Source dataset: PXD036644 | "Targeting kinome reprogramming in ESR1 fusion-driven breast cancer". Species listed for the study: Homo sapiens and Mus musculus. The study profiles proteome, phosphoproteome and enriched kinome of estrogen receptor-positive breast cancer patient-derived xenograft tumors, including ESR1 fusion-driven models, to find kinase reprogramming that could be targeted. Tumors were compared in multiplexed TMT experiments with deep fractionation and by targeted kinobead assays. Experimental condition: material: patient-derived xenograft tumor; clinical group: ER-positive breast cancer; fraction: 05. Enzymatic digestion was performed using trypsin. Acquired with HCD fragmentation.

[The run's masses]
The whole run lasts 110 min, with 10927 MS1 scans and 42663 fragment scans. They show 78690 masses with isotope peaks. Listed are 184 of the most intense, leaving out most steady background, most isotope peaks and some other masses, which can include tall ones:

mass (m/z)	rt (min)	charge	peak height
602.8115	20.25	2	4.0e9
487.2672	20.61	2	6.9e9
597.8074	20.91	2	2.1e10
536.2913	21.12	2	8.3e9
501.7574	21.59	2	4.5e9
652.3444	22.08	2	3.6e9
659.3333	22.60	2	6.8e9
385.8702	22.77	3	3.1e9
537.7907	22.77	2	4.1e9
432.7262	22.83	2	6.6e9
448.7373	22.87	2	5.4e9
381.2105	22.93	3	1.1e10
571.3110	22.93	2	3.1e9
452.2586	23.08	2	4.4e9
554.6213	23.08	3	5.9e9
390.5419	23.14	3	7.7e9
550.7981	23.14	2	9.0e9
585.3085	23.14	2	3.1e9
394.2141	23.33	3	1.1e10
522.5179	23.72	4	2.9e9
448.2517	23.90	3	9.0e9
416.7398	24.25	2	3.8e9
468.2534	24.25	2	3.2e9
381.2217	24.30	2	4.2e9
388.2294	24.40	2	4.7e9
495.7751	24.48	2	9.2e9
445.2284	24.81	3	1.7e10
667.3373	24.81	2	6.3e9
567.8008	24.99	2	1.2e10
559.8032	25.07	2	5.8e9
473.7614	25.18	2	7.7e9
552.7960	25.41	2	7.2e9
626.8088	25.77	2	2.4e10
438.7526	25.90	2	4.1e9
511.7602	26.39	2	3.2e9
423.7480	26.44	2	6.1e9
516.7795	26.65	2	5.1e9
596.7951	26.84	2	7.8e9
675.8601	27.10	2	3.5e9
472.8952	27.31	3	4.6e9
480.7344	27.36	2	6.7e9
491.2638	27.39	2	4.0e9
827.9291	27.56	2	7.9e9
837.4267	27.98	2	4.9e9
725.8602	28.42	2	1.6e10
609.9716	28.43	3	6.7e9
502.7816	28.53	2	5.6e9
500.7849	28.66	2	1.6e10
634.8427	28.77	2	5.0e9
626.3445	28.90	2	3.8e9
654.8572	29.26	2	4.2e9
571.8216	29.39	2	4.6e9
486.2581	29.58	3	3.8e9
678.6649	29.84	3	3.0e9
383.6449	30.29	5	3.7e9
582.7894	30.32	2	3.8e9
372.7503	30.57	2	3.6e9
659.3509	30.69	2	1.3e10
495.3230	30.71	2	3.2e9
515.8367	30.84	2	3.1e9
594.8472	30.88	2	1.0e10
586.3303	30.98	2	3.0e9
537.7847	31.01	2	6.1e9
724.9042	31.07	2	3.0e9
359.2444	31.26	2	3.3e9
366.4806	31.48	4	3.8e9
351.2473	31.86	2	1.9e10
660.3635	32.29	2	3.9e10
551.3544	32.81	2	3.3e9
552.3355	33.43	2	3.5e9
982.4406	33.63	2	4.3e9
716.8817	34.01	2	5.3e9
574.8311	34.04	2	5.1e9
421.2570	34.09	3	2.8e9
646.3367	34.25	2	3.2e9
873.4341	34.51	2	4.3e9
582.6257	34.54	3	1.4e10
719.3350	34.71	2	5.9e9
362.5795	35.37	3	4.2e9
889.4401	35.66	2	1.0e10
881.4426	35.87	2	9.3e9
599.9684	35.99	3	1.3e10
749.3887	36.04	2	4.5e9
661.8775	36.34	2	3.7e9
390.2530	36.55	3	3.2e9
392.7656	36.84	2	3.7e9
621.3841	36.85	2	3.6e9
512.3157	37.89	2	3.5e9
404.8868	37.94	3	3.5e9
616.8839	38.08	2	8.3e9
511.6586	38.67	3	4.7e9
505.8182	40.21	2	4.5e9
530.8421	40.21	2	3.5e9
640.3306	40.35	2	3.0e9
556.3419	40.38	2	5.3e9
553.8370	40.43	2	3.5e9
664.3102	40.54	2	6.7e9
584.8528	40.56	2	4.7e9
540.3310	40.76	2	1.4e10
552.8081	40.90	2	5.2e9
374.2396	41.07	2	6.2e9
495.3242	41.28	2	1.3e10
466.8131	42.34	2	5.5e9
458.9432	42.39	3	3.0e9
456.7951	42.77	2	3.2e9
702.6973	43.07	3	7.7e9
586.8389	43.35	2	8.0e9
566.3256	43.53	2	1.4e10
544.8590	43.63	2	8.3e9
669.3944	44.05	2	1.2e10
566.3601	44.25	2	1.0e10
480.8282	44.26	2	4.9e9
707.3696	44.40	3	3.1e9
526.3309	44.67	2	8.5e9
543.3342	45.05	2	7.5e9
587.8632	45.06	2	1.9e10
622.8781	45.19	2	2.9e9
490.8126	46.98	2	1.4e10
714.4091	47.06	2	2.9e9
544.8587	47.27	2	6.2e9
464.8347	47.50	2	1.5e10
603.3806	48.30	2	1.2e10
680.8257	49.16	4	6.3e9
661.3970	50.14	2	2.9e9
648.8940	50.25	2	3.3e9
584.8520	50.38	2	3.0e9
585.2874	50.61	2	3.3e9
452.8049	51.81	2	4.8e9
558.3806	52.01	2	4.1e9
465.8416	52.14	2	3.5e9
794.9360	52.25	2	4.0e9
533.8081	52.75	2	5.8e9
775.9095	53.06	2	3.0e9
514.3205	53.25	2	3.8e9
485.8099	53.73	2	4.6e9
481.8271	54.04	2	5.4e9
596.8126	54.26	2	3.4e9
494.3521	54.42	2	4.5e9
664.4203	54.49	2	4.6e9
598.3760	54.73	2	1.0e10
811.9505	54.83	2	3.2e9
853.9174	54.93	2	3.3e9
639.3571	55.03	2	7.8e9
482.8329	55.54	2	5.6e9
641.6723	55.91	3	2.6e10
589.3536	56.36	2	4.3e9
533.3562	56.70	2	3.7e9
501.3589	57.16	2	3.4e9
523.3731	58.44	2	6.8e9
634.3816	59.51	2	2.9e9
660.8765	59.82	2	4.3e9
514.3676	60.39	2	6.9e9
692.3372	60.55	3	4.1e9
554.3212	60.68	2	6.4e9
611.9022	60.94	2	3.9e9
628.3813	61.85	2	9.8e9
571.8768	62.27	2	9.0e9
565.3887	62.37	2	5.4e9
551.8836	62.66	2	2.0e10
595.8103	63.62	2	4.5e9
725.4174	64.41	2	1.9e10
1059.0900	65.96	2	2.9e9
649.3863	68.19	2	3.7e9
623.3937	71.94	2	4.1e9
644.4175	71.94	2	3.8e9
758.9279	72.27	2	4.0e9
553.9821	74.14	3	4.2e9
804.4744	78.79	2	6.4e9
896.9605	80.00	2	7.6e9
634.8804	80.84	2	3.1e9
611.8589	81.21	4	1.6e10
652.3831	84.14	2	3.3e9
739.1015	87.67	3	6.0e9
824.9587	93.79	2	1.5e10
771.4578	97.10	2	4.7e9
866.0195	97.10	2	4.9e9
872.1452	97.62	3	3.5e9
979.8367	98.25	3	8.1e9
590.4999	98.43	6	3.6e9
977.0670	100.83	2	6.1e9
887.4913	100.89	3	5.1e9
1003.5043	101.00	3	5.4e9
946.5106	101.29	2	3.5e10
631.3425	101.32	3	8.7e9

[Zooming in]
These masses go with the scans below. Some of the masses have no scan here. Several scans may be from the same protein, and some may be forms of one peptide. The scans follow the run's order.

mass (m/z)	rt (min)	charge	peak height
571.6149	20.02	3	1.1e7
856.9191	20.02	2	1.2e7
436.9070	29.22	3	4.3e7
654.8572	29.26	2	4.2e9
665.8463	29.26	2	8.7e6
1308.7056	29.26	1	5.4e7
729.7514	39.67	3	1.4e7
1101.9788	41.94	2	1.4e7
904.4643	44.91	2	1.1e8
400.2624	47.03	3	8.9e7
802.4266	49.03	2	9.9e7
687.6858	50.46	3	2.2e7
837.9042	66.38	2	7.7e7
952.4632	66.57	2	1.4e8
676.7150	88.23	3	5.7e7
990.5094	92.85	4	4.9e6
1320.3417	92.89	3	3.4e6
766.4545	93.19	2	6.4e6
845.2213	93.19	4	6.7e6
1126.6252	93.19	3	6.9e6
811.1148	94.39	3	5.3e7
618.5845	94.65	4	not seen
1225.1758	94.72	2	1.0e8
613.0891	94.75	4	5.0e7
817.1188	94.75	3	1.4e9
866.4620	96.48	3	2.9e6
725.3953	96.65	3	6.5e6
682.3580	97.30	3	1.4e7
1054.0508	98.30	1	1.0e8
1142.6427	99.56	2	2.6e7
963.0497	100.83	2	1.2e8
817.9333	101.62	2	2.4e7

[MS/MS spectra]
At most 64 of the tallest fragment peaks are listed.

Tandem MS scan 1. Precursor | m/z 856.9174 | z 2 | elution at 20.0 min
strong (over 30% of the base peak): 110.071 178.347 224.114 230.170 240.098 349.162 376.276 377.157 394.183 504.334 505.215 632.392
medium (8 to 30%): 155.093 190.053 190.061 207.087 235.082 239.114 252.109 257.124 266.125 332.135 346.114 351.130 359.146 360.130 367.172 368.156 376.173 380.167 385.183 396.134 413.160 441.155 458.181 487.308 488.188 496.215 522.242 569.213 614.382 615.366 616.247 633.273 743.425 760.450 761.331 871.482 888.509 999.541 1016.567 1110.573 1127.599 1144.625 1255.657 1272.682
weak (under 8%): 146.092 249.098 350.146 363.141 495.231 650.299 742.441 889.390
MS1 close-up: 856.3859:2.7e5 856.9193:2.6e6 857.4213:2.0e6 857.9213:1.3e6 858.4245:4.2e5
Match: [+42.0106]-M[+15.9949]NHQQQQQQQK[+229.1629]
Chance of being right: 99%
From: Ubiquitin carboxyl-terminal hydrolase 7 (USP7, Q93009)
Peak annotations: 110.071 (immonium H), 230.170 (tag ion), 376.276 (y1+), 504.334 (y2+), 377.157 (b3-CH4SO+), 505.215 (b4-CH4SO+), 224.114 (int(NH-CO)), 632.392 (y3+), 240.098 (b2-CH4SO+), 394.183 (int(HQQ)), 760.450 (y4+), 413.160 (a3+), 888.509 (y5+), 441.155 (b3+), 615.366 (y3-NH3+), 257.124 (int(QQ)), 266.125 (int(HQ)), 743.425 (y4-NH3+), 252.109 (int(NH)), 1016.567 (y6+), 871.482 (y5-NH3+), 633.273 (b5-CH4SO+), 1127.599 (y7-NH3+), 190.053 (b1+), 1144.625 (y7+), 999.541 (y6-NH3+), 385.183 (int(QQQ)), 487.308 (y2-NH3+), 569.213 (b4+), 761.331 (b6-CH4SO+), 1255.657 (y8-NH3+), 522.242 (int(HQQQ)), 380.167 (int(NHQ)), 1272.682 (y8+), 614.382 (y3-H2O+), 742.441 (y4-H2O+), 889.390 (b7-CH4SO+)

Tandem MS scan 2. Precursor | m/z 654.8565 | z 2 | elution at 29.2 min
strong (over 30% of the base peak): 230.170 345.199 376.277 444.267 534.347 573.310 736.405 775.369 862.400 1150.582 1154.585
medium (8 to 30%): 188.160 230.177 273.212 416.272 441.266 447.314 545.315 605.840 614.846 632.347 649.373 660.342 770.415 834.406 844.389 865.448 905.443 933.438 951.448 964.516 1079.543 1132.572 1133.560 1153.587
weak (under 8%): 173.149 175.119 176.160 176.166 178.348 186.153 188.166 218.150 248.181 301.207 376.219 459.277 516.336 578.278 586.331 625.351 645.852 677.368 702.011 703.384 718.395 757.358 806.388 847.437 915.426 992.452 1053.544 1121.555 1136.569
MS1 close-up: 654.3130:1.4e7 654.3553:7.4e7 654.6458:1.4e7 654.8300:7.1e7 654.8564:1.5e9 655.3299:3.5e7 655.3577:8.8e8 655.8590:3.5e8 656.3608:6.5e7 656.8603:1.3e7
Match: [+229.1629]-DVESDSAK[+229.1629]
Chance of being right: 99%
From: Protein disulfide-isomerase (P4hb, P09103, Mus musculus)
Peak annotations: 345.199 (b1+), 775.369 (b5+), 230.170 (tag ion), 534.347 (y3+), 573.310 (b3+), 376.277 (y1+), 736.405 (y5+), 444.267 (b2+), 862.400 (b6+), 416.272 (a2+), 964.516 (y7+), 865.448 (y6+), 447.314 (y2+), 545.315 (a3+), 660.342 (b4+), 933.438 (b7+), 649.373 (y4+), 834.406 (a6+), 905.443 (a7+), 844.389 (b6-H2O+), 632.347 (y4-NH3+), 645.852 (precursor-H2O++), 757.358 (b5-H2O+), 915.426 (b7-H2O+), 847.437 (y6-H2O+), 718.395 (y5-H2O+), 516.336 (y3-H2O+)

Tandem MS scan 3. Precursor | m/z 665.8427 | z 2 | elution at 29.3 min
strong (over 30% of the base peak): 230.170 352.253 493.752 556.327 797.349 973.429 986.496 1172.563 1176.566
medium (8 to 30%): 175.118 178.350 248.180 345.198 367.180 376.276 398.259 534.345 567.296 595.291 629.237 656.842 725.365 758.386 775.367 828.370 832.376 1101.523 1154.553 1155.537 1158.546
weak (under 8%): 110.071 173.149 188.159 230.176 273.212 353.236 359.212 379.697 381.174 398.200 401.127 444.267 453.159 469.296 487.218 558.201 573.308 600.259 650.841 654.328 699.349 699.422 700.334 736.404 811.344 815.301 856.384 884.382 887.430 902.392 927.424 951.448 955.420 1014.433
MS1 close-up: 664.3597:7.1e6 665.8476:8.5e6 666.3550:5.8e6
Relative to scan 2, this peptide measures about 21.97 Da heavier. The peaks in common include that scan's b1+, b2+, b3+, y1+ and y3+. Moved by the same mass: scan 2's b5+ to 797.349, b6+ to 884.382, b7+ to 955.420, y5+ to 758.386, y6+ to 887.430.
Match: [+229.1629]-DVESDSAK[+229.1629] and a sodium ion in place of a proton (+21.982 Da), position not fixed by the fragments
Chance of being right: 90%
From: Protein disulfide-isomerase (P4hb, P09103, Mus musculus)
Peak annotations: 230.170 (tag ion), 797.349 (b5+), 986.496 (y7+), 493.752 (y7++), 758.386 (y5+), 656.842 (precursor-H2O++), 534.345 (y3+), 376.276 (y1+), 345.198 (b1+), 955.420 (b7+), 573.308 (b3+), 654.328 (y4-NH3+), 927.424 (a7+), 453.159 (int(VESD[+21.9819])), 887.430 (y6+), 856.384 (a6+), 379.697 (y5++), 884.382 (b6+), 444.267 (b2+)

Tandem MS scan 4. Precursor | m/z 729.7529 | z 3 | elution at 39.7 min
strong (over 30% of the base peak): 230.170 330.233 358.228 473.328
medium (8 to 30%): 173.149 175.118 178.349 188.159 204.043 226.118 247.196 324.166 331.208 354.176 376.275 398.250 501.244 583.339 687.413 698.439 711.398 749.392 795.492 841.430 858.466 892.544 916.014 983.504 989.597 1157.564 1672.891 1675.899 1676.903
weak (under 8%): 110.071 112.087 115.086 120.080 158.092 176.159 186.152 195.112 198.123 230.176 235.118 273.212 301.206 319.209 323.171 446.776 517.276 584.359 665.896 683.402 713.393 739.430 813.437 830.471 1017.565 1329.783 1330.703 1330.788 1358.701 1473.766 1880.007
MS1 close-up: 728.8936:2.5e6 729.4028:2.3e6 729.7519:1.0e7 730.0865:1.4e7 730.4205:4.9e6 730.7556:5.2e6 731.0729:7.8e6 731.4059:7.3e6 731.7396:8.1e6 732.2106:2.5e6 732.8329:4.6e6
Match: [+229.1629]-QPQQFPSRPPPPQPK[+229.1629]
Chance of being right: 99%
From: Disintegrin and metalloproteinase domain-containing protein 9 (ADAM9, Q13443)
Peak annotations: 230.170 (tag ion), 473.328 (y2+), 358.228 (b1+), 330.233 (a1+), 795.492 (y5+), 354.176 (int(PQQ)), 711.398 (b4+), 698.439 (y4+), 858.466 (b5+), 376.275 (y1+), 892.544 (y6+), 583.339 (b3+), 989.597 (y7+), 398.250 (y5++), 501.244 (int(PQQF)), 830.471 (a5+), 323.171 (int(PPQ)), 683.402 (a4+), 584.359 (y3-NH3+), 517.276 (int(PPPPQ)), 120.080 (immonium F), 112.087 (immonium R-NH3), 1330.788 (y10+ iso1), 1329.783 (y10+), 446.776 (y6++)

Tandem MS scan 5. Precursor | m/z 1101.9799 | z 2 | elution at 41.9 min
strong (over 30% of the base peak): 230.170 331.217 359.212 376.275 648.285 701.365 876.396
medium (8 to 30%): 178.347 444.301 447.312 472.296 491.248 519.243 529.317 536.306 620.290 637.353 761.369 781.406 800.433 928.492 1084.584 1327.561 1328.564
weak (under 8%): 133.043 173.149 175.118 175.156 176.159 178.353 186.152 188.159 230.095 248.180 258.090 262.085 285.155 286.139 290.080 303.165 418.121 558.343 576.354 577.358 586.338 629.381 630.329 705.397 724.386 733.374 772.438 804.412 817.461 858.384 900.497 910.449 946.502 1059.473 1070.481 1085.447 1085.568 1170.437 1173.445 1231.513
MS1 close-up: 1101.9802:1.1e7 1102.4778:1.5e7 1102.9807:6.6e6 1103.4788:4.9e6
Match: [+229.1629]-EC[+57.0215]ELDPC[+57.0215]C[+57.0215]EGSTC[+57.0215]K[+229.1629]
Chance of being right: 99%
From: Disintegrin and metalloproteinase domain-containing protein 9 (ADAM9, Q13443)
Peak annotations: 230.170 (tag ion), 359.212 (b1+), 876.396 (b5+), 376.275 (y1+), 648.285 (b3+), 331.217 (a1+), 620.290 (a3+), 1328.564 (y9+ iso1), 1327.561 (y9+), 536.306 (y2+), 781.406 (y5+), 519.243 (b2+), 761.369 (b4+), 491.248 (a2+), 637.353 (y3+), 733.374 (a4+), 290.080 (int(C[+57.0215]E)), 724.386 (y4+), 258.090 (int(PC[+57.0215])), 1070.481 (y7+), 910.449 (y6+), 858.384 (b5-H2O+), 133.043 (immonium C(cam)), 418.121 (int(PC[+57.0215]C[+57.0215])), 262.085 (int(TC[+57.0215])), 230.095 (int(PC[+57.0215]-CO))

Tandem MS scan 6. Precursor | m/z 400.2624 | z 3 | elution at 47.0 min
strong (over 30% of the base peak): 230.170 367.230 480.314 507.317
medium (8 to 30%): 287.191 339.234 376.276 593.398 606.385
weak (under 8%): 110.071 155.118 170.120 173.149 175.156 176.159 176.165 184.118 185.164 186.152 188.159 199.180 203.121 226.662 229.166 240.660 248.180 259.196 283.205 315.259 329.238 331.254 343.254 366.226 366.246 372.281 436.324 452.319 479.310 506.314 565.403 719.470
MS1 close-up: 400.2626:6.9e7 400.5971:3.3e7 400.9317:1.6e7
Match: not identified

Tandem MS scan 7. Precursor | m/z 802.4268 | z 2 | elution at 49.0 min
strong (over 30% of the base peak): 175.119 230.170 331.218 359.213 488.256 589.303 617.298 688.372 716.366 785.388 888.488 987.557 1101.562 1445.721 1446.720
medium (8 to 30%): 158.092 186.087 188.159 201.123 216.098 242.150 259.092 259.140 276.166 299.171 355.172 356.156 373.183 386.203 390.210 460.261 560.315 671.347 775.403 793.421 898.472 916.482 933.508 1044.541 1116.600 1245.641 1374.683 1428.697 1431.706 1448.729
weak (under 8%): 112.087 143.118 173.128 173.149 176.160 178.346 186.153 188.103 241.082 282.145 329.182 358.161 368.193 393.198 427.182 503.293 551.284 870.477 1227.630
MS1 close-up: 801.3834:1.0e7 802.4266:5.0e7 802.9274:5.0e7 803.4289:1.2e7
Match: [+229.1629]-EEEVSLQGINTR
Chance of being right: 99%
From: Actin-binding protein WASF2 (WASF2, Q9Y6W5)
Peak annotations: 617.298 (b3+), 230.170 (tag ion), 175.119 (y1+), 716.366 (b4+), 488.256 (b2+), 888.488 (y8+), 359.213 (b1+), 785.388 (b5-H2O+), 331.218 (a1+), 589.303 (a3+), 987.557 (y9+), 1101.562 (b8+), 688.372 (y6+), 1245.641 (y11+), 373.183 (y3-NH3+), 916.482 (b6+), 1044.541 (b7+), 1116.600 (y10+), 460.261 (a2+), 898.472 (b6-H2O+), 158.092 (y1-NH3+), 560.315 (y5+), 259.140 (y2-NH3+), 276.166 (y2+), 259.092 (int(EE)), 216.098 (int(NT)), 386.203 (int(SLQG)), 299.171 (int(LQG)), 186.087 (int(QG)), 390.210 (y3+), 793.421 (precursor-H2O++), 671.347 (y6-NH3+), 201.123 (int(SL)), 242.150 (int(LQ)), 173.128 (int(SL-CO)), 188.103 (int(NT-CO)), 1227.630 (y11-H2O+), 870.477 (y8-H2O+), 112.087 (immonium R-NH3), 358.161 (int(EEV)), 329.182 (int(SLQ)), 503.293 (y4+), 241.082 (int(EE-H2O))

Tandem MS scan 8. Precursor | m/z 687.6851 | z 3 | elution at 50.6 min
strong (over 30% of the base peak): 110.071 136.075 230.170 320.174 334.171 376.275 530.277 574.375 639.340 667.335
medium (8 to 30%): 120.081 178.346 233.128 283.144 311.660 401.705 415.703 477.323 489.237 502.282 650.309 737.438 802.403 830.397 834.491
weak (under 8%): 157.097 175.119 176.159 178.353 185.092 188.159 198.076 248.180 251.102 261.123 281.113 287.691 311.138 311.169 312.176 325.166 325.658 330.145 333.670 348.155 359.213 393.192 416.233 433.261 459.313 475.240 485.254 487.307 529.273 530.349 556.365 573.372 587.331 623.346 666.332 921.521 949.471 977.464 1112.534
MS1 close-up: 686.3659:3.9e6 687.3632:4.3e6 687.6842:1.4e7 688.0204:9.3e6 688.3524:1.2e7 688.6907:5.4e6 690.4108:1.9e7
Match: [+229.1629]-EGNHYFYSPYPTK[+229.1629]
Chance of being right: 99%
From: Dolichyl-diphosphooligosaccharide--protein glycosyltransferase subunit 1 (RPN1, P04843)
Peak annotations: 574.375 (y3+), 530.277 (b3+), 136.075 (immonium Y), 667.335 (b4+), 334.171 (b4++), 110.071 (immonium H), 376.275 (y1+), 230.170 (tag ion), 639.340 (a4+), 415.703 (b5++), 477.323 (y2+), 233.128 (int(PY-CO)), 834.491 (y5+), 502.282 (a3+), 737.438 (y4+), 830.397 (b5+), 802.403 (a5+), 650.309 (b4-NH3+), 283.144 (int(YF-CO)), 489.237 (b6++), 120.081 (immonium F), 287.691 (y3++), 977.464 (b6+), 359.213 (b1+), 921.521 (y6+), 261.123 (int(PY)), 416.233 (b2+), 949.471 (a6+), 157.097 (int(SP-CO)), 185.092 (int(SP)), 311.138 (int(YF)), 325.658 (b4-NH3++), 556.365 (y3-H2O+), 251.102 (int(YS)), 459.313 (y2-H2O+), 348.155 (int(YSP)), 325.166 (b4-H2O++), 330.145 (int(YSP-H2O))

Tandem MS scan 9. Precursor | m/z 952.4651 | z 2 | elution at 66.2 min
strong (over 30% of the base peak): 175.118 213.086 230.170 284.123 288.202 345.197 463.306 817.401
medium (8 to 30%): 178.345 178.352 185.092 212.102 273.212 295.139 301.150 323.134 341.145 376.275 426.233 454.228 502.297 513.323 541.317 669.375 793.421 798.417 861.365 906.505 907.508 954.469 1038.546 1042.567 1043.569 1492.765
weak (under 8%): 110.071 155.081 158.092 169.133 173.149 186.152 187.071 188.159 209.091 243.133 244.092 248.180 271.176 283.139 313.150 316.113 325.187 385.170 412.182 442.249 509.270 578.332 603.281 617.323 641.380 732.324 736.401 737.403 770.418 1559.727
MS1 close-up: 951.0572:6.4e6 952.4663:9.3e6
Match: [+229.1629]-DEEEEPPSMTQLLR as its M+1 isotope
Chance of being right: 55%
Alternative assignments: [+229.1629]-DEEEEPPSMTQ[+0.9840]LLR, 5%
A deamidated peptide is hard to tell from a heavier isotope of the unmodified one.
From: Disintegrin and metalloproteinase domain-containing protein 9 (ADAM9, Q13443), if the peptide is right
Peak annotations (top candidate): 288.202 (y2+), 230.170 (tag ion), 345.197 (b1+), 175.118 (y1+), 861.365 (b5+), 1043.569 (y9+ iso1), 1042.567 (y9+), 158.092 (y1-NH3+), 732.324 (b4+), 271.176 (y2-NH3+), 603.281 (b3+)

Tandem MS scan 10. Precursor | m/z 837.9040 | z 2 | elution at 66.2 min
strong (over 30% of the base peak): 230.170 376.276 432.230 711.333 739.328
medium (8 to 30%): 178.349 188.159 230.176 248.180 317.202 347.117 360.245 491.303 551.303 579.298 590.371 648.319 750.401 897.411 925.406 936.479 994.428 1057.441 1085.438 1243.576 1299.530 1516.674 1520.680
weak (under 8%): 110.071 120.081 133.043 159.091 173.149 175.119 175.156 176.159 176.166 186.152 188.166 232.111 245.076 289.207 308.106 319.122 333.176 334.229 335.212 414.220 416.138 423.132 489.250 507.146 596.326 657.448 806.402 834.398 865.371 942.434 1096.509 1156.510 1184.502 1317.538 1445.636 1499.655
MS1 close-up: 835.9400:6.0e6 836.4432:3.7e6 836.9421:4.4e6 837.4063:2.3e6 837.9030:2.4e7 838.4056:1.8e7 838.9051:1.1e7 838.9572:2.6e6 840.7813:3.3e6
Match: [+229.1629]-SDFC[+57.0215]WC[+57.0215]VDK[+229.1629]
Chance of being right: 99%
From: Nidogen-2 (Nid2, O88322, Mus musculus)
Peak annotations: 230.170 (tag ion), 432.230 (b2+), 376.276 (y1+), 739.328 (b4+), 711.333 (a4+), 897.411 (a5+), 579.298 (b3+), 750.401 (y4+), 1057.441 (a6+), 1085.438 (b6+), 491.303 (y2+), 1299.530 (b8+), 925.406 (b5+), 936.479 (y5+), 551.303 (a3+), 590.371 (y3+), 317.202 (b1+), 1243.576 (y7+), 347.117 (int(C[+57.0215]W)), 159.091 (immonium W), 120.081 (immonium F), 1096.509 (y6+), 289.207 (a1+), 133.043 (immonium C(cam)), 1184.502 (b7+), 319.122 (int(C[+57.0215]W-CO)), 1156.510 (a7+), 414.220 (b2-H2O+), 308.106 (int(FC[+57.0215])), 507.146 (int(C[+57.0215]WC[+57.0215])), 423.132 (int(DFC[+57.0215]))

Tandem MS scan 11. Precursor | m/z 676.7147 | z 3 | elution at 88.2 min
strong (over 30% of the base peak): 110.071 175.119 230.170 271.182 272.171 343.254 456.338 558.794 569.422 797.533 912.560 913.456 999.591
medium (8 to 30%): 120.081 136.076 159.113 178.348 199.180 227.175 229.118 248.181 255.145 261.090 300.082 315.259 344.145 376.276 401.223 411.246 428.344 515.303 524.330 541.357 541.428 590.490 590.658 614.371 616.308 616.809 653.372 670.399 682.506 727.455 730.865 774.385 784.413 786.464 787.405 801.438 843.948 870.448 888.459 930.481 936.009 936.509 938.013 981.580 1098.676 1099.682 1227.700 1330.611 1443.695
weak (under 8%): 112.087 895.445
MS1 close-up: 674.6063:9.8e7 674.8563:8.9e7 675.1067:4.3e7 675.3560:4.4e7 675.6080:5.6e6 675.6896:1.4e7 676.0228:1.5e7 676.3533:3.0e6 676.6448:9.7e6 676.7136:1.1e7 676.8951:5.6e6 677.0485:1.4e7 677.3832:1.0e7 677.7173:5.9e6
Match: [+229.1629]-LLILDDSVEMEIRPR
Chance of being right: 99%
From: Dolichyl-diphosphooligosaccharide--protein glycosyltransferase subunit 1 (RPN1, P04843)
Peak annotations: 569.422 (b3+), 456.338 (b2+), 230.170 (tag ion), 912.560 (b6+), 343.254 (b1+), 272.171 (y2+), 271.182 (y4++), 913.456 (y7-NH3+), 175.119 (y1+), 558.794 (y9++), 797.533 (b5+), 999.591 (b7+), 682.506 (b4+), 784.413 (y6-NH3+), 401.223 (y6++), 315.259 (a1+), 616.809 (y10++ iso1), 930.481 (y7+), 616.308 (y10++), 524.330 (y4-NH3+), 199.180 (int(LI-CO)), 981.580 (b7-H2O+), 653.372 (y5-NH3+), 229.118 (int(LD)), 801.438 (y6+), 255.145 (y2-NH3+), 541.357 (y4+), 227.175 (int(LI)), 344.145 (int(LDD)), 411.246 (y3-NH3+), 261.090 (int(EM)), 670.399 (y5+), 541.428 (a3+), 428.344 (a2+), 1227.700 (b9+), 112.087 (immonium R-NH3)

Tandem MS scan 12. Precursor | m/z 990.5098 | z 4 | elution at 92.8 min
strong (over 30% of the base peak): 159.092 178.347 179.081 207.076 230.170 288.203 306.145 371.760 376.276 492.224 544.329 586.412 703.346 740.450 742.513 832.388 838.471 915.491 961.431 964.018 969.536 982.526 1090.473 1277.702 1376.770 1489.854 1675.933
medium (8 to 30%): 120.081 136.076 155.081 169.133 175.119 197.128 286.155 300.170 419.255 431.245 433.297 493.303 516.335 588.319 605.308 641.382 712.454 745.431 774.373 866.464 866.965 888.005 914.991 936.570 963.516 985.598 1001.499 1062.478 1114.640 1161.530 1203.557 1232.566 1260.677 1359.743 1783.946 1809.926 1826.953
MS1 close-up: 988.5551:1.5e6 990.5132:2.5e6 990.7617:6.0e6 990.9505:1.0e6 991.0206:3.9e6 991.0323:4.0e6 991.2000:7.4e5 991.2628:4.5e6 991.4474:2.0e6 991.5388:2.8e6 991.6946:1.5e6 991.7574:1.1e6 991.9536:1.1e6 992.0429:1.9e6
Match: [+229.1629]-NSLPVPVLETYNTC[+57.0215]DTPPPLNNLTPYRDDGK[+229.1629]
Chance of being right: 90%
From: Actin-binding protein WASF2 (WASF2, Q9Y6W5)
Peak annotations: 740.450 (b5+), 544.329 (b3+), 230.170 (tag ion), 964.018 (y15++ iso1), 915.491 (y14++ iso1), 376.276 (y1+), 936.570 (b7+), 433.297 (y2+), 431.245 (b2+), 963.516 (y15++), 914.991 (y14++), 866.965 (y13++ iso1), 136.076 (immonium Y), 712.454 (a5+), 641.382 (b4+), 866.464 (y13++), 516.335 (a3+)

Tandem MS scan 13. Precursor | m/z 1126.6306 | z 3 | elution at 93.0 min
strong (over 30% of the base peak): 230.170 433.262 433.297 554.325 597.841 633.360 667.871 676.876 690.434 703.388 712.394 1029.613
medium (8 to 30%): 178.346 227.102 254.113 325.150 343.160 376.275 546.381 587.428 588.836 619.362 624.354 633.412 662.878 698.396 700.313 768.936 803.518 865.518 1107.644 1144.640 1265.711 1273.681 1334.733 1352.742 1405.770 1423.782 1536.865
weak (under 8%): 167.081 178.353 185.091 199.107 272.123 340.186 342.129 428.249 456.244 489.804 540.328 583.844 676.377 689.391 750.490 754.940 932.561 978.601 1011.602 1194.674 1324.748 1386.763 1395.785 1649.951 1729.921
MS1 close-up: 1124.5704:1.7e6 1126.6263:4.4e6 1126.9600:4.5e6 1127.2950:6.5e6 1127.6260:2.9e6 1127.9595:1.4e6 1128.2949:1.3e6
Match: [+229.1629]-K[+229.1629]YDLESASAILPSSALEDPELGSLGK[+229.1629]
Chance of being right: 90%
From: Rab11 family-interacting protein 5 (Rab11fip5, Q8R361, Mus musculus)
Peak annotations: 676.876 (b8++), 1029.613 (y8+), 667.871 (b8-H2O++), 712.394 (b9++), 703.388 (b9-H2O++), 633.360 (b7++), 690.434 (y5+), 433.262 (b3++), 597.841 (b6++), 433.297 (y2+), 230.170 (tag ion), 554.325 (b5++), 865.518 (b3+), 803.518 (y6+), 1423.782 (b9+), 376.275 (y1+), 768.936 (b10++), 546.381 (y3+), 633.412 (y4+), 1352.742 (b8+), 624.354 (b7-H2O++), 1107.644 (b5+), 343.160 (int(PSSA)), 227.102 (int(PE)), 1536.865 (b10+), 254.113 (int(PSS-H2O)), 587.428 (b1+), 1144.640 (y9+), 588.836 (b6-H2O++), 1405.770 (b9-H2O+), 1265.711 (b7+), 1273.681 (y10+), 1334.733 (b8-H2O+), 978.601 (b4+), 1194.674 (b6+), 1395.785 (a9+), 456.244 (int(PSSAL)), 272.123 (int(PSS)), 932.561 (y7+), 185.091 (int(PS)), 1011.602 (y8-H2O+), 199.107 (int(PE-CO)), 489.804 (b4++), 1649.951 (b11+), 342.129 (int(EDP)), 340.186 (int(PEL)), 167.081 (int(PS-H2O)), 1324.748 (a8+), 750.490 (b2+), 1386.763 (y11+)

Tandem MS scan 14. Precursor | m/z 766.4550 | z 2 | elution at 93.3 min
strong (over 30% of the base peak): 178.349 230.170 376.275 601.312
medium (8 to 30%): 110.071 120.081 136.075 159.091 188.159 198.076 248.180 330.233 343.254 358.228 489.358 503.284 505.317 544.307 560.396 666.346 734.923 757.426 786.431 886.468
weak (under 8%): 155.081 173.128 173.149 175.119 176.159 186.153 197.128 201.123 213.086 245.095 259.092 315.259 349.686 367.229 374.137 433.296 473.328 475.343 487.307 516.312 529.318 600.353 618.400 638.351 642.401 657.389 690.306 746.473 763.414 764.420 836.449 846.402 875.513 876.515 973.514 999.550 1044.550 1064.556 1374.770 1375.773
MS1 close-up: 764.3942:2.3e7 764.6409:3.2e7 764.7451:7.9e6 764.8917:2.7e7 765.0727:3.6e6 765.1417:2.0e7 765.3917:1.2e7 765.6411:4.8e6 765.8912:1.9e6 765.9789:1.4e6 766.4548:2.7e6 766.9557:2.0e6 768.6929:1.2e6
Match: [+229.1629]-QWLEWAIK[+229.1629]
Chance of being right: 99%
From: Friend leukemia integration 1 transcription factor (FLI1, Q01543)
Peak annotations: 230.170 (tag ion), 376.275 (y1+), 358.228 (b1+), 786.431 (b4+), 489.358 (y2+), 159.091 (immonium W), 544.307 (b2+), 330.233 (a1+), 560.396 (y3+), 746.473 (y4+), 657.389 (b3+), 516.312 (a2+), 875.513 (y5+)

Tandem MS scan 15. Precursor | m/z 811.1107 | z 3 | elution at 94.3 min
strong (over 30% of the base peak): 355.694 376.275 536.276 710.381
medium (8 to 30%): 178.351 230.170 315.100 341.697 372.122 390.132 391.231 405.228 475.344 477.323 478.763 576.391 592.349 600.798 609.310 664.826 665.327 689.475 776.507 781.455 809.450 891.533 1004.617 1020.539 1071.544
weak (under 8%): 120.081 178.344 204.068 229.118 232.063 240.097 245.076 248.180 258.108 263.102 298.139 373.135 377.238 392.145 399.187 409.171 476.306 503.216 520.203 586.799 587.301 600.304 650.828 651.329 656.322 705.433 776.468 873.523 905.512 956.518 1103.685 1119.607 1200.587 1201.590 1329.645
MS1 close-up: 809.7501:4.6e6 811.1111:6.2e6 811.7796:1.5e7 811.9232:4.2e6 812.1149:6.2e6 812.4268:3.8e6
Match: [+229.1629]-FVD[-18.0106]HVFDEQVIDSLTVK[+229.1629]
Chance of being right: 90%
From: Dolichyl-diphosphooligosaccharide--protein glycosyltransferase subunit 1 (RPN1, P04843)
Peak annotations: 710.381 (b4+), 355.694 (b4++), 376.275 (y1+), 536.276 (b7++), 576.391 (y3+), 781.455 (a5+), 230.170 (tag ion), 405.228 (b5++), 600.798 (b8++), 475.344 (y2+), 891.533 (y6+), 665.327 (b9++ iso1), 664.826 (b9++), 809.450 (b5+), 776.507 (y5+), 1004.617 (y7+), 1071.544 (b7+), 478.763 (b6++), 689.475 (y4+), 263.102 (int(FD)), 120.081 (immonium F), 245.076 (int(DE)), 1201.590 (b8+ iso1), 956.518 (b6+), 1200.587 (b8+), 377.238 (b1+), 392.145 (int(FDE)), 240.097 (int(EQ-H2O)), 373.135 (int(DEQ)), 229.118 (int(ID)), 258.108 (int(EQ)), 520.203 (int(FDEQ)), 1103.685 (y8+), 476.306 (b2+), 873.523 (y6-H2O+)

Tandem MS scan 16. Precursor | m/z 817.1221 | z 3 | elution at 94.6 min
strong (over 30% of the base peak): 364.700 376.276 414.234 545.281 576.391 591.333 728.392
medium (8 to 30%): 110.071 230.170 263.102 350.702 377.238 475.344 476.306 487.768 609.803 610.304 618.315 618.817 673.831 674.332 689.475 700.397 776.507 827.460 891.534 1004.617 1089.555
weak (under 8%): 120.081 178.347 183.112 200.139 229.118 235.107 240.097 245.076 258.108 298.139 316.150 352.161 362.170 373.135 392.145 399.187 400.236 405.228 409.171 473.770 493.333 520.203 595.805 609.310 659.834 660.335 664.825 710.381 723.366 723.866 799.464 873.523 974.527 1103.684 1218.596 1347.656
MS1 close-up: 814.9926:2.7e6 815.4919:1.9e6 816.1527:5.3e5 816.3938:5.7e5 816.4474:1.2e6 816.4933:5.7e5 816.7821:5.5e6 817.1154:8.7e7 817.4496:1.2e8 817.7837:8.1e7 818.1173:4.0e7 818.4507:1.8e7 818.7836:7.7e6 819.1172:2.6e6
Compared with scan 15, this peptide measures about 18.03 Da heavier. The peaks in common include scan 15's y1+, y2+, y3+, y4+, y5+, y6+, y7+ and y8+. Moved by the same mass, divided by the ion's charge: that scan's b6++ to 487.768, b7+ to 1089.555, b7++ to 545.281, b8+ to 1218.596, b8++ to 609.803.
Match: [+229.1629]-FVDHVFDEQVIDSLTVK[+229.1629]
Chance of being right: 90%
From: Dolichyl-diphosphooligosaccharide--protein glycosyltransferase subunit 1 (RPN1, P04843)
Peak annotations: 591.333 (b3+), 364.700 (b4++), 728.392 (b4+), 376.276 (y1+), 545.281 (b7++), 576.391 (y3+), 414.234 (b5++), 475.344 (y2+), 610.304 (b8++ iso1), 827.460 (b5+), 609.803 (b8++), 674.332 (b9++ iso1), 110.071 (immonium H), 891.534 (y6+), 776.507 (y5+), 230.170 (tag ion), 673.831 (b9++), 1004.617 (y7+), 689.475 (y4+), 700.397 (a4+), 487.768 (b6++), 263.102 (int(FD)), 476.306 (b2+), 1089.555 (b7+), 377.238 (b1+), 373.135 (int(DEQ)), 392.145 (int(FDE)), 799.464 (a5+), 1218.596 (b8+), 245.076 (int(DE)), 974.527 (b6+), 258.108 (int(EQ)), 120.081 (immonium F), 1103.684 (y8+), 723.866 (b10++ iso1), 240.097 (int(EQ-H2O)), 520.203 (int(FDEQ)), 710.381 (b4-H2O+), 873.523 (y6-H2O+), 298.139 (int(IDS-H2O)), 316.150 (int(IDS)), 235.107 (int(FD-CO)), 723.366 (b10++), 362.170 (int(VFD)), 229.118 (int(ID)), 664.825 (b9-H2O++), 405.228 (b5-H2O++), 352.161 (int(VDH))

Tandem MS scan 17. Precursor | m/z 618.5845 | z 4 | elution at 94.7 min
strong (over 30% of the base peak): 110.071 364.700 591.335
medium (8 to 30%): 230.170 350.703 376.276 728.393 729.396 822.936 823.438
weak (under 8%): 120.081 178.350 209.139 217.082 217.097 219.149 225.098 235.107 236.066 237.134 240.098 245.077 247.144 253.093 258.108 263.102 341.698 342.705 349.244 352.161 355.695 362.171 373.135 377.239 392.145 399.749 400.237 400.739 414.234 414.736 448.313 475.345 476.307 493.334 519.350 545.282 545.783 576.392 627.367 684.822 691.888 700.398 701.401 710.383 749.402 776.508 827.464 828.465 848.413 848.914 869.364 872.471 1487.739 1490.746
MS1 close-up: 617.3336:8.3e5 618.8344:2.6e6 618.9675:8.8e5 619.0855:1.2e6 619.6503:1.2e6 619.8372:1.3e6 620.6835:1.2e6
Relative to scan 16, this peptide measures about 21.96 Da heavier. Recurring here: scan 16's b4++, b5+, b5++, b7++, y1+, y2+, y3+ and y5+.
Match: [+229.1629]-FVDHVFDEQVIDSLTVK[+229.1629] and a sodium ion in place of a proton (+21.982 Da), position not fixed by the fragments
Chance of being right: 90%
From: Dolichyl-diphosphooligosaccharide--protein glycosyltransferase subunit 1 (RPN1, P04843)
Peak annotations: 591.335 (b3+), 110.071 (immonium H), 364.700 (b4++), 728.393 (b4+), 823.438 (y12++ iso1), 376.276 (y1+), 822.936 (y12++), 230.170 (tag ion), 120.081 (immonium F), 377.239 (b1+), 263.102 (int(FD)), 476.307 (b2+), 700.398 (a4+), 576.392 (y3+), 691.888 (y10++), 245.077 (int(DE)), 749.402 (y11++), 475.345 (y2+), 848.914 (b12++ iso1), 235.107 (int(FD-CO)), 219.149 (int(VF-CO)), 848.413 (b12++), 776.508 (y5+), 414.234 (b5++), 349.244 (a1+), 217.082 (int(DE-CO)), 710.383 (b4-H2O+), 872.471 (y13++), 355.695 (b4-H2O++), 392.145 (int(FDE)), 545.282 (b7++), 362.171 (int(VFD)), 209.139 (int(HV-CO)), 448.313 (a2+), 240.098 (int(EQ-H2O)), 253.093 (int(DH)), 247.144 (int(VF)), 373.135 (int(DEQ)), 627.367 (y9++), 225.098 (int(DH-CO)), 258.108 (int(EQ)), 352.161 (int(VDH)), 237.134 (int(HV)), 827.464 (b5+)

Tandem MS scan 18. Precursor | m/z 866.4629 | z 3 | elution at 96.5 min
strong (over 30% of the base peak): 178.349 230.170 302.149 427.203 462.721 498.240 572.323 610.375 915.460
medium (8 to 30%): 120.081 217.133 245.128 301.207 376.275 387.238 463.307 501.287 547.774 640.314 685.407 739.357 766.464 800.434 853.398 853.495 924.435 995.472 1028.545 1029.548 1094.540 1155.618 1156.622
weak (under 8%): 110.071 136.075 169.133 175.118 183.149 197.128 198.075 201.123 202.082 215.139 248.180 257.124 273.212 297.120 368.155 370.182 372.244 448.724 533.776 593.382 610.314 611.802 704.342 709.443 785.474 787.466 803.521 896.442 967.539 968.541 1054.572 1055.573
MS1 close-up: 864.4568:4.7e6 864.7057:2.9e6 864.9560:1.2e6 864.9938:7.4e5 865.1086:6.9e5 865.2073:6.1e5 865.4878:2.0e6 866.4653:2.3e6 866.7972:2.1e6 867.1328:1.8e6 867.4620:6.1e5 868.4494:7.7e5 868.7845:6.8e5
Match: [+229.1629]-AAEAIDDIPFGITSNSGVFSK[+229.1629]
Chance of being right: 99%
From: Protein disulfide-isomerase (P4hb, P09103, Mus musculus)
Peak annotations: 915.460 (b7+), 230.170 (tag ion), 572.323 (b4+), 302.149 (int(PFG)), 610.375 (y3+), 376.275 (y1+), 1029.548 (b8+ iso1), 1028.545 (b8+), 501.287 (b3+), 463.307 (y2+), 800.434 (b6+), 685.407 (b5+), 766.464 (y5+), 1156.622 (y9+ iso1), 120.081 (immonium F), 1155.618 (y9+), 301.207 (b1+), 853.495 (y6+), 372.244 (b2+), 1055.573 (y8+ iso1), 968.541 (y7+ iso1), 967.539 (y7+), 1054.572 (y8+), 709.443 (y4+), 273.212 (a1+)

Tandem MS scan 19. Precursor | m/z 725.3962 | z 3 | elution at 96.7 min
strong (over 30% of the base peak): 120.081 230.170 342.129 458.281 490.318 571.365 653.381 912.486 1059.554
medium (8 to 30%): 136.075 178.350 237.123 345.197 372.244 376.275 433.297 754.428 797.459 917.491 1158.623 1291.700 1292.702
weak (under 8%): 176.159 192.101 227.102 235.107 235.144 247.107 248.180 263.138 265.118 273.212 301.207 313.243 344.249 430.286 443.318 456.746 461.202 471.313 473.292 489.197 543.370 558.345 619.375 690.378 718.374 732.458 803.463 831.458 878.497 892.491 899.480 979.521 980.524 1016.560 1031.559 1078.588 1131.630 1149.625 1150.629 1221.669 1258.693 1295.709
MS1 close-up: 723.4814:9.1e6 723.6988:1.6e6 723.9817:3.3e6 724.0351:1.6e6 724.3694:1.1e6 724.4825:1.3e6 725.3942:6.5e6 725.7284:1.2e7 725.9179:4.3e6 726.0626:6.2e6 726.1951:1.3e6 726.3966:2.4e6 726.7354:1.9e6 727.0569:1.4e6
Match: [+229.1629]-DLLPEDFVVYTYNK[+229.1629]
Chance of being right: 99%
From: Disintegrin and metalloproteinase domain-containing protein 9 (ADAM9, Q13443)
Peak annotations: 912.486 (b6+), 571.365 (b3+), 120.081 (immonium F), 230.170 (tag ion), 342.129 (int(PED)), 490.318 (y2+), 1059.554 (b7+), 653.381 (y3+), 458.281 (b2+), 754.428 (y4+), 376.275 (y1+), 136.075 (immonium Y), 917.491 (y5+), 345.197 (b1+), 237.123 (int(YT-CO)), 1158.623 (b8+), 797.459 (b5+), 1016.560 (y6+), 543.370 (a3+), 227.102 (int(PE)), 473.292 (y2-NH3+), 430.286 (a2+), 235.144 (int(VY-CO)), 265.118 (int(YT)), 1031.559 (a7+), 489.197 (int(PEDF)), 899.480 (y5-H2O+), 247.107 (int(YT-H2O)), 263.138 (int(VY))
Probable second peptide in the scan: [+229.1629]-AAVSC[+57.0215]LWGK[+229.1629], charge 2, m/z 725.41; its peaks: 372.244 (b2+), 433.297 (y2+), 471.313 (b3+), 558.345 (b4+), 619.375 (y3+), 718.374 (b5+), 732.458 (y4+), 831.458 (b6+), 892.491 (y5+), 979.521 (y6+), 1078.588 (y7+), 1149.625 (y8+)

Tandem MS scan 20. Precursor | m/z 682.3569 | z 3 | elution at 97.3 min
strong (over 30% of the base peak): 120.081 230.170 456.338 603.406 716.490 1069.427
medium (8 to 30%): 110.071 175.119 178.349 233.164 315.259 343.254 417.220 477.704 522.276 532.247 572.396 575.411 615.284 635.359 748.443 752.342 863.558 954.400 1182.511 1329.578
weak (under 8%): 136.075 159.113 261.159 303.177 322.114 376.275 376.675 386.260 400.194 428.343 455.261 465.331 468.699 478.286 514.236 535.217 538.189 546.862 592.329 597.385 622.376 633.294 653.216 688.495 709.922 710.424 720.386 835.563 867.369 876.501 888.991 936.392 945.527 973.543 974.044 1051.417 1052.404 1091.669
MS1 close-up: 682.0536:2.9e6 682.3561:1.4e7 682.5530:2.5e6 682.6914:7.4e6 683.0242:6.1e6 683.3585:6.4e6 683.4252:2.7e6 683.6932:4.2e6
Match: [+229.1629]-ILFIFIDSDHT[-18.0106]DNQR
Chance of being right: 45%
Alternative assignments: [+229.1629]-ILFIFIDSDHTD[-18.0106]NQR, 25%; [+229.1629]-ILFIFIDSD[-18.0106]HTDNQR, 15%
Too few site-determining ions to place the modification firmly.
From: Protein disulfide-isomerase (P4hb, P09103, Mus musculus)
Peak annotations (top candidate): 603.406 (b3+), 120.081 (immonium F), 716.490 (b4+), 456.338 (b2+), 230.170 (tag ion), 1069.427 (y9+), 954.400 (y8+), 417.220 (y3+), 343.254 (b1+), 863.558 (b5+), 110.071 (immonium H), 1182.511 (y10+), 477.704 (y8++), 233.164 (int(LF-CO)), 1329.578 (y11+), 175.119 (y1+), 575.411 (a3+), 752.342 (y6+), 315.259 (a1+), 615.284 (y5+), 532.247 (y4+), 688.495 (a4+), 261.159 (int(LF)), 468.699 (y8-H2O++), 867.369 (y7+), 1052.404 (y9-NH3+), 835.563 (a5+), 400.194 (y3-NH3+), 1051.417 (y9-H2O+), 535.217 (y9++), 1091.669 (b7+), 428.343 (a2+), 936.392 (y8-H2O+), 376.675 (y6++), 514.236 (y4-H2O+), 303.177 (y2+)

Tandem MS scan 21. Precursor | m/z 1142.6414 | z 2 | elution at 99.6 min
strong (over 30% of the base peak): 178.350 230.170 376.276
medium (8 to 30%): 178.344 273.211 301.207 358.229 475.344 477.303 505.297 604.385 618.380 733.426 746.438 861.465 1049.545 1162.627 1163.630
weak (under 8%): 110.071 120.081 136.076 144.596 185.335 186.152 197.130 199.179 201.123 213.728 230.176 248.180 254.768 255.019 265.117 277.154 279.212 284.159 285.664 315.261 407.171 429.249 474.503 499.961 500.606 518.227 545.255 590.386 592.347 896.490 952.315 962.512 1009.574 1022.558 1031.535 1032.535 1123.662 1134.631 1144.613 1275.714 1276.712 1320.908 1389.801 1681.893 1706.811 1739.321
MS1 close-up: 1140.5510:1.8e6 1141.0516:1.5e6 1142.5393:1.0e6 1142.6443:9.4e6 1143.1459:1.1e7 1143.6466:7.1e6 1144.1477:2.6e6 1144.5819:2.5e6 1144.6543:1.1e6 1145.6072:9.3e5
Match: [+229.1629]-AGFIQDTSLILYEEVK[+229.1629]
Chance of being right: 99%
From: Ubiquitin carboxyl-terminal hydrolase 7 (USP7, Q93009)
Peak annotations: 230.170 (tag ion), 376.276 (y1+), 505.297 (b3+), 861.465 (b6+), 477.303 (a3+), 1049.545 (b8+), 1163.630 (b9+ iso1), 358.229 (b2+), 475.344 (y2+), 618.380 (b4+), 1162.627 (b9+), 301.207 (b1+), 273.211 (a1+), 733.426 (y4+), 604.385 (y3+), 746.438 (b5+), 590.386 (a4+), 896.490 (y5+), 1009.574 (y6+), 1276.712 (b10+ iso1), 1134.631 (a9+), 1275.714 (b10+), 1144.613 (b9-H2O+), 962.512 (b7+), 1031.535 (b8-H2O+), 120.081 (immonium F), 136.076 (immonium Y), 277.154 (int(LY)), 201.123 (int(SL))

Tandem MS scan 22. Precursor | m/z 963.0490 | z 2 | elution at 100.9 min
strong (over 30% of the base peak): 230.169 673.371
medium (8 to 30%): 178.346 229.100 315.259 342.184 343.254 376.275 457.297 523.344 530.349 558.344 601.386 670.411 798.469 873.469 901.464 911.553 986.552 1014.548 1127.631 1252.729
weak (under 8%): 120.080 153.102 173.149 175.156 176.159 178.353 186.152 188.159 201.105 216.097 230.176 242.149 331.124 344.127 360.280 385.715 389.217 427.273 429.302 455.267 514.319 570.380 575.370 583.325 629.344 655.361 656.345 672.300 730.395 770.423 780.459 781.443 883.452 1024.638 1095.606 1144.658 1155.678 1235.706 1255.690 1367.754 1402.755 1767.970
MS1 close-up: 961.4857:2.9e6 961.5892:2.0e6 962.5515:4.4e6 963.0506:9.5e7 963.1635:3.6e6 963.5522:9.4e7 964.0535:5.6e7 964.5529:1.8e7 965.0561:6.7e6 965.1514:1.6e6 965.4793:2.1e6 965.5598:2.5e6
Match: [+229.1629]-LNTDPMLLQFFK[+229.1629]
Chance of being right: 99%
From: Ubiquitin carboxyl-terminal hydrolase 7 (USP7, Q93009)
Peak annotations: 673.371 (b4+), 230.169 (tag ion), 1252.729 (y8+), 901.464 (b6+), 670.411 (y3+), 376.275 (y1+), 523.344 (y2+), 343.254 (b1+), 1014.548 (b7+), 315.259 (a1+), 457.297 (b2+), 798.469 (y4+), 911.553 (y5+), 342.184 (int(PML)), 229.100 (int(PM)), 986.552 (a7+), 1127.631 (b8+), 873.469 (a6+), 558.344 (b3+), 530.349 (a3+), 770.423 (b5+), 1024.638 (y6+), 656.345 (b4-NH3+), 1255.690 (b9+), 781.443 (y4-NH3+), 655.361 (b4-H2O+), 201.105 (int(PM-CO)), 429.302 (a2+), 242.149 (int(LQ)), 455.267 (int(PMLL)), 1155.678 (y7+), 583.325 (int(PMLLQ)), 120.080 (immonium F), 344.127 (int(DPM)), 780.459 (y4-H2O+), 1402.755 (b10+), 1235.706 (y8-NH3+), 1367.754 (y9+), 331.124 (int(NTD)), 216.097 (int(NT)), 730.395 (int(PMLLQF)), 883.452 (b6-H2O+), 389.217 (int(LQF))

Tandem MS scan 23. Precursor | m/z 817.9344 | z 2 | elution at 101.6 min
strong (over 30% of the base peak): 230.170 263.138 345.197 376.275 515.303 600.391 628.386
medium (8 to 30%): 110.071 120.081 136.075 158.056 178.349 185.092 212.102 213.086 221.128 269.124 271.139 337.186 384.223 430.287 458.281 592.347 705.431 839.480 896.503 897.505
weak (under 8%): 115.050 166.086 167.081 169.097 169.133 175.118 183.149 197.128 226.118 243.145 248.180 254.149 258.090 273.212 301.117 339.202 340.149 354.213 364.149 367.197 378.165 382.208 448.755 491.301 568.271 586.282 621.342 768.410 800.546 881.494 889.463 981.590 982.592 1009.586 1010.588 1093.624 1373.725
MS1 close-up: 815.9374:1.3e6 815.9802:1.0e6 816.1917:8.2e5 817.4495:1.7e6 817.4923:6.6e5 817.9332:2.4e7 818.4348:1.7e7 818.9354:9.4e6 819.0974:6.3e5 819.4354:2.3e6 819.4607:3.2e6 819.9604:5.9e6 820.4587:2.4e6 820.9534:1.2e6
Match: [+229.1629]-DIGLPNGLTFDPF
Chance of being right: 99%
From: Nidogen-2 (Nid2, O88322, Mus musculus)
Peak annotations: 263.138 (y2+), 628.386 (b4+), 515.303 (b3+), 230.170 (tag ion), 600.391 (a4+), 345.197 (b1+), 120.081 (immonium F), 269.124 (int(PNG)), 897.505 (b7+ iso1), 896.503 (b7+), 458.281 (b2+), 185.092 (int(DP-CO)), 212.102 (int(PN)), 213.086 (int(DP)), 430.287 (a2+), 839.480 (b6+), 378.165 (y3+), 364.149 (int(TFD)), 1010.588 (b8+ iso1), 166.086 (y1+), 1009.586 (b8+), 382.208 (int(GLPN)), 982.592 (a8+ iso1), 981.590 (a8+)

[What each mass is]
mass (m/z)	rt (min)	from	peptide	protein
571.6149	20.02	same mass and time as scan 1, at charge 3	[+42.0106]-M[+15.9949]NHQQQQQQQK[+229.1629]	USP7
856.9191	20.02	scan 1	[+42.0106]-M[+15.9949]NHQQQQQQQK[+229.1629]	USP7
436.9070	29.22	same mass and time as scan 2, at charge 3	[+229.1629]-DVESDSAK[+229.1629]	P4hb
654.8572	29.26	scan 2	[+229.1629]-DVESDSAK[+229.1629]	P4hb
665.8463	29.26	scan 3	[+229.1629]-DVESDSAK[+229.1629] plus a sodium ion in place of a proton (+21.982 Da), site not determined	P4hb
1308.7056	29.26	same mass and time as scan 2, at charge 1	[+229.1629]-DVESDSAK[+229.1629]	P4hb
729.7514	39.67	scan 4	[+229.1629]-QPQQFPSRPPPPQPK[+229.1629]	ADAM9
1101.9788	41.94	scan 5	[+229.1629]-EC[+57.0215]ELDPC[+57.0215]C[+57.0215]EGSTC[+57.0215]K[+229.1629]	ADAM9
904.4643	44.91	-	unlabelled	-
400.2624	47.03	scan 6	unlabelled	-
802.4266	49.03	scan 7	[+229.1629]-EEEVSLQGINTR	WASF2
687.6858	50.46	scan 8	[+229.1629]-EGNHYFYSPYPTK[+229.1629]	RPN1
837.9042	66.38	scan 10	[+229.1629]-SDFC[+57.0215]WC[+57.0215]VDK[+229.1629]	Nid2
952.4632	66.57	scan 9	[+229.1629]-DEEEEPPSMTQLLR as its M+1 isotope (uncertain)	ADAM9, if the peptide is right
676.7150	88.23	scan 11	[+229.1629]-LLILDDSVEMEIRPR	RPN1
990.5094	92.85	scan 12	[+229.1629]-NSLPVPVLETYNTC[+57.0215]DTPPPLNNLTPYRDDGK[+229.1629]	WASF2
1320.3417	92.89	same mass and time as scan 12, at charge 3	[+229.1629]-NSLPVPVLETYNTC[+57.0215]DTPPPLNNLTPYRDDGK[+229.1629]	WASF2
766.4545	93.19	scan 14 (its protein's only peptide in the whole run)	[+229.1629]-QWLEWAIK[+229.1629]	FLI1 (rests on one peptide)
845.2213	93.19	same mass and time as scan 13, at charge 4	[+229.1629]-K[+229.1629]YDLESASAILPSSALEDPELGSLGK[+229.1629]	Rab11fip5
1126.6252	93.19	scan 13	[+229.1629]-K[+229.1629]YDLESASAILPSSALEDPELGSLGK[+229.1629]	Rab11fip5
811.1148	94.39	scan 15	[+229.1629]-FVD[-18.0106]HVFDEQVIDSLTVK[+229.1629]	RPN1
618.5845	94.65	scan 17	[+229.1629]-FVDHVFDEQVIDSLTVK[+229.1629] + a sodium ion in place of a proton (+21.982 Da) (site open)	RPN1
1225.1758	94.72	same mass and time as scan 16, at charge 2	[+229.1629]-FVDHVFDEQVIDSLTVK[+229.1629]	RPN1
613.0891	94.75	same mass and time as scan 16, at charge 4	[+229.1629]-FVDHVFDEQVIDSLTVK[+229.1629]	RPN1
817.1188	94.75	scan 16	[+229.1629]-FVDHVFDEQVIDSLTVK[+229.1629]	RPN1
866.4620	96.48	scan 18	[+229.1629]-AAEAIDDIPFGITSNSGVFSK[+229.1629]	P4hb
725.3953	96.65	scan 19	[+229.1629]-DLLPEDFVVYTYNK[+229.1629]	ADAM9
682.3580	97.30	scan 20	[+229.1629]-ILFIFIDSDHT[-18.0106]DNQR (site uncertain)	P4hb
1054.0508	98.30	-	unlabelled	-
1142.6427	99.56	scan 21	[+229.1629]-AGFIQDTSLILYEEVK[+229.1629]	USP7
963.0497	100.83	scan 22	[+229.1629]-LNTDPMLLQFFK[+229.1629]	USP7
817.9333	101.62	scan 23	[+229.1629]-DIGLPNGLTFDPF	Nid2

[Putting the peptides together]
- Scans 1, 21 and 22: 3 peptides of Ubiquitin carboxyl-terminal hydrolase 7 (USP7, Q93009). These scans cover residues 1-11, 724-739 and 830-841 of its 1102 residues.
- Scans 2, 3, 18 and 20: 3 peptides of Protein disulfide-isomerase (P4hb, P09103, Mus musculus). These scans cover residues 165-172, 177-197 and 288-302 of its 509 residues.
- Scans 4, 5 and 19: 3 peptides of Disintegrin and metalloproteinase domain-containing protein 9 (ADAM9, Q13443). These scans cover residues 86-99, 435-448 and 782-796 of its 819 residues. Scan 9 may belong here too.
- Scans 7 and 12: 2 peptides of Actin-binding protein WASF2 (WASF2, Q9Y6W5). These scans cover residues 86-97 and 114-144 of its 498 residues.
- Scans 8, 11, 15, 16 and 17: 3 peptides of Dolichyl-diphosphooligosaccharide--protein glycosyltransferase subunit 1 (RPN1, P04843). These scans cover residues 157-169, 305-319 and 355-371 of its 607 residues.
- Scans 10 and 23: 2 peptides of Nidogen-2 (Nid2, O88322, Mus musculus). These scans cover residues 1086-1094 and 1300-1312 of its 1403 residues.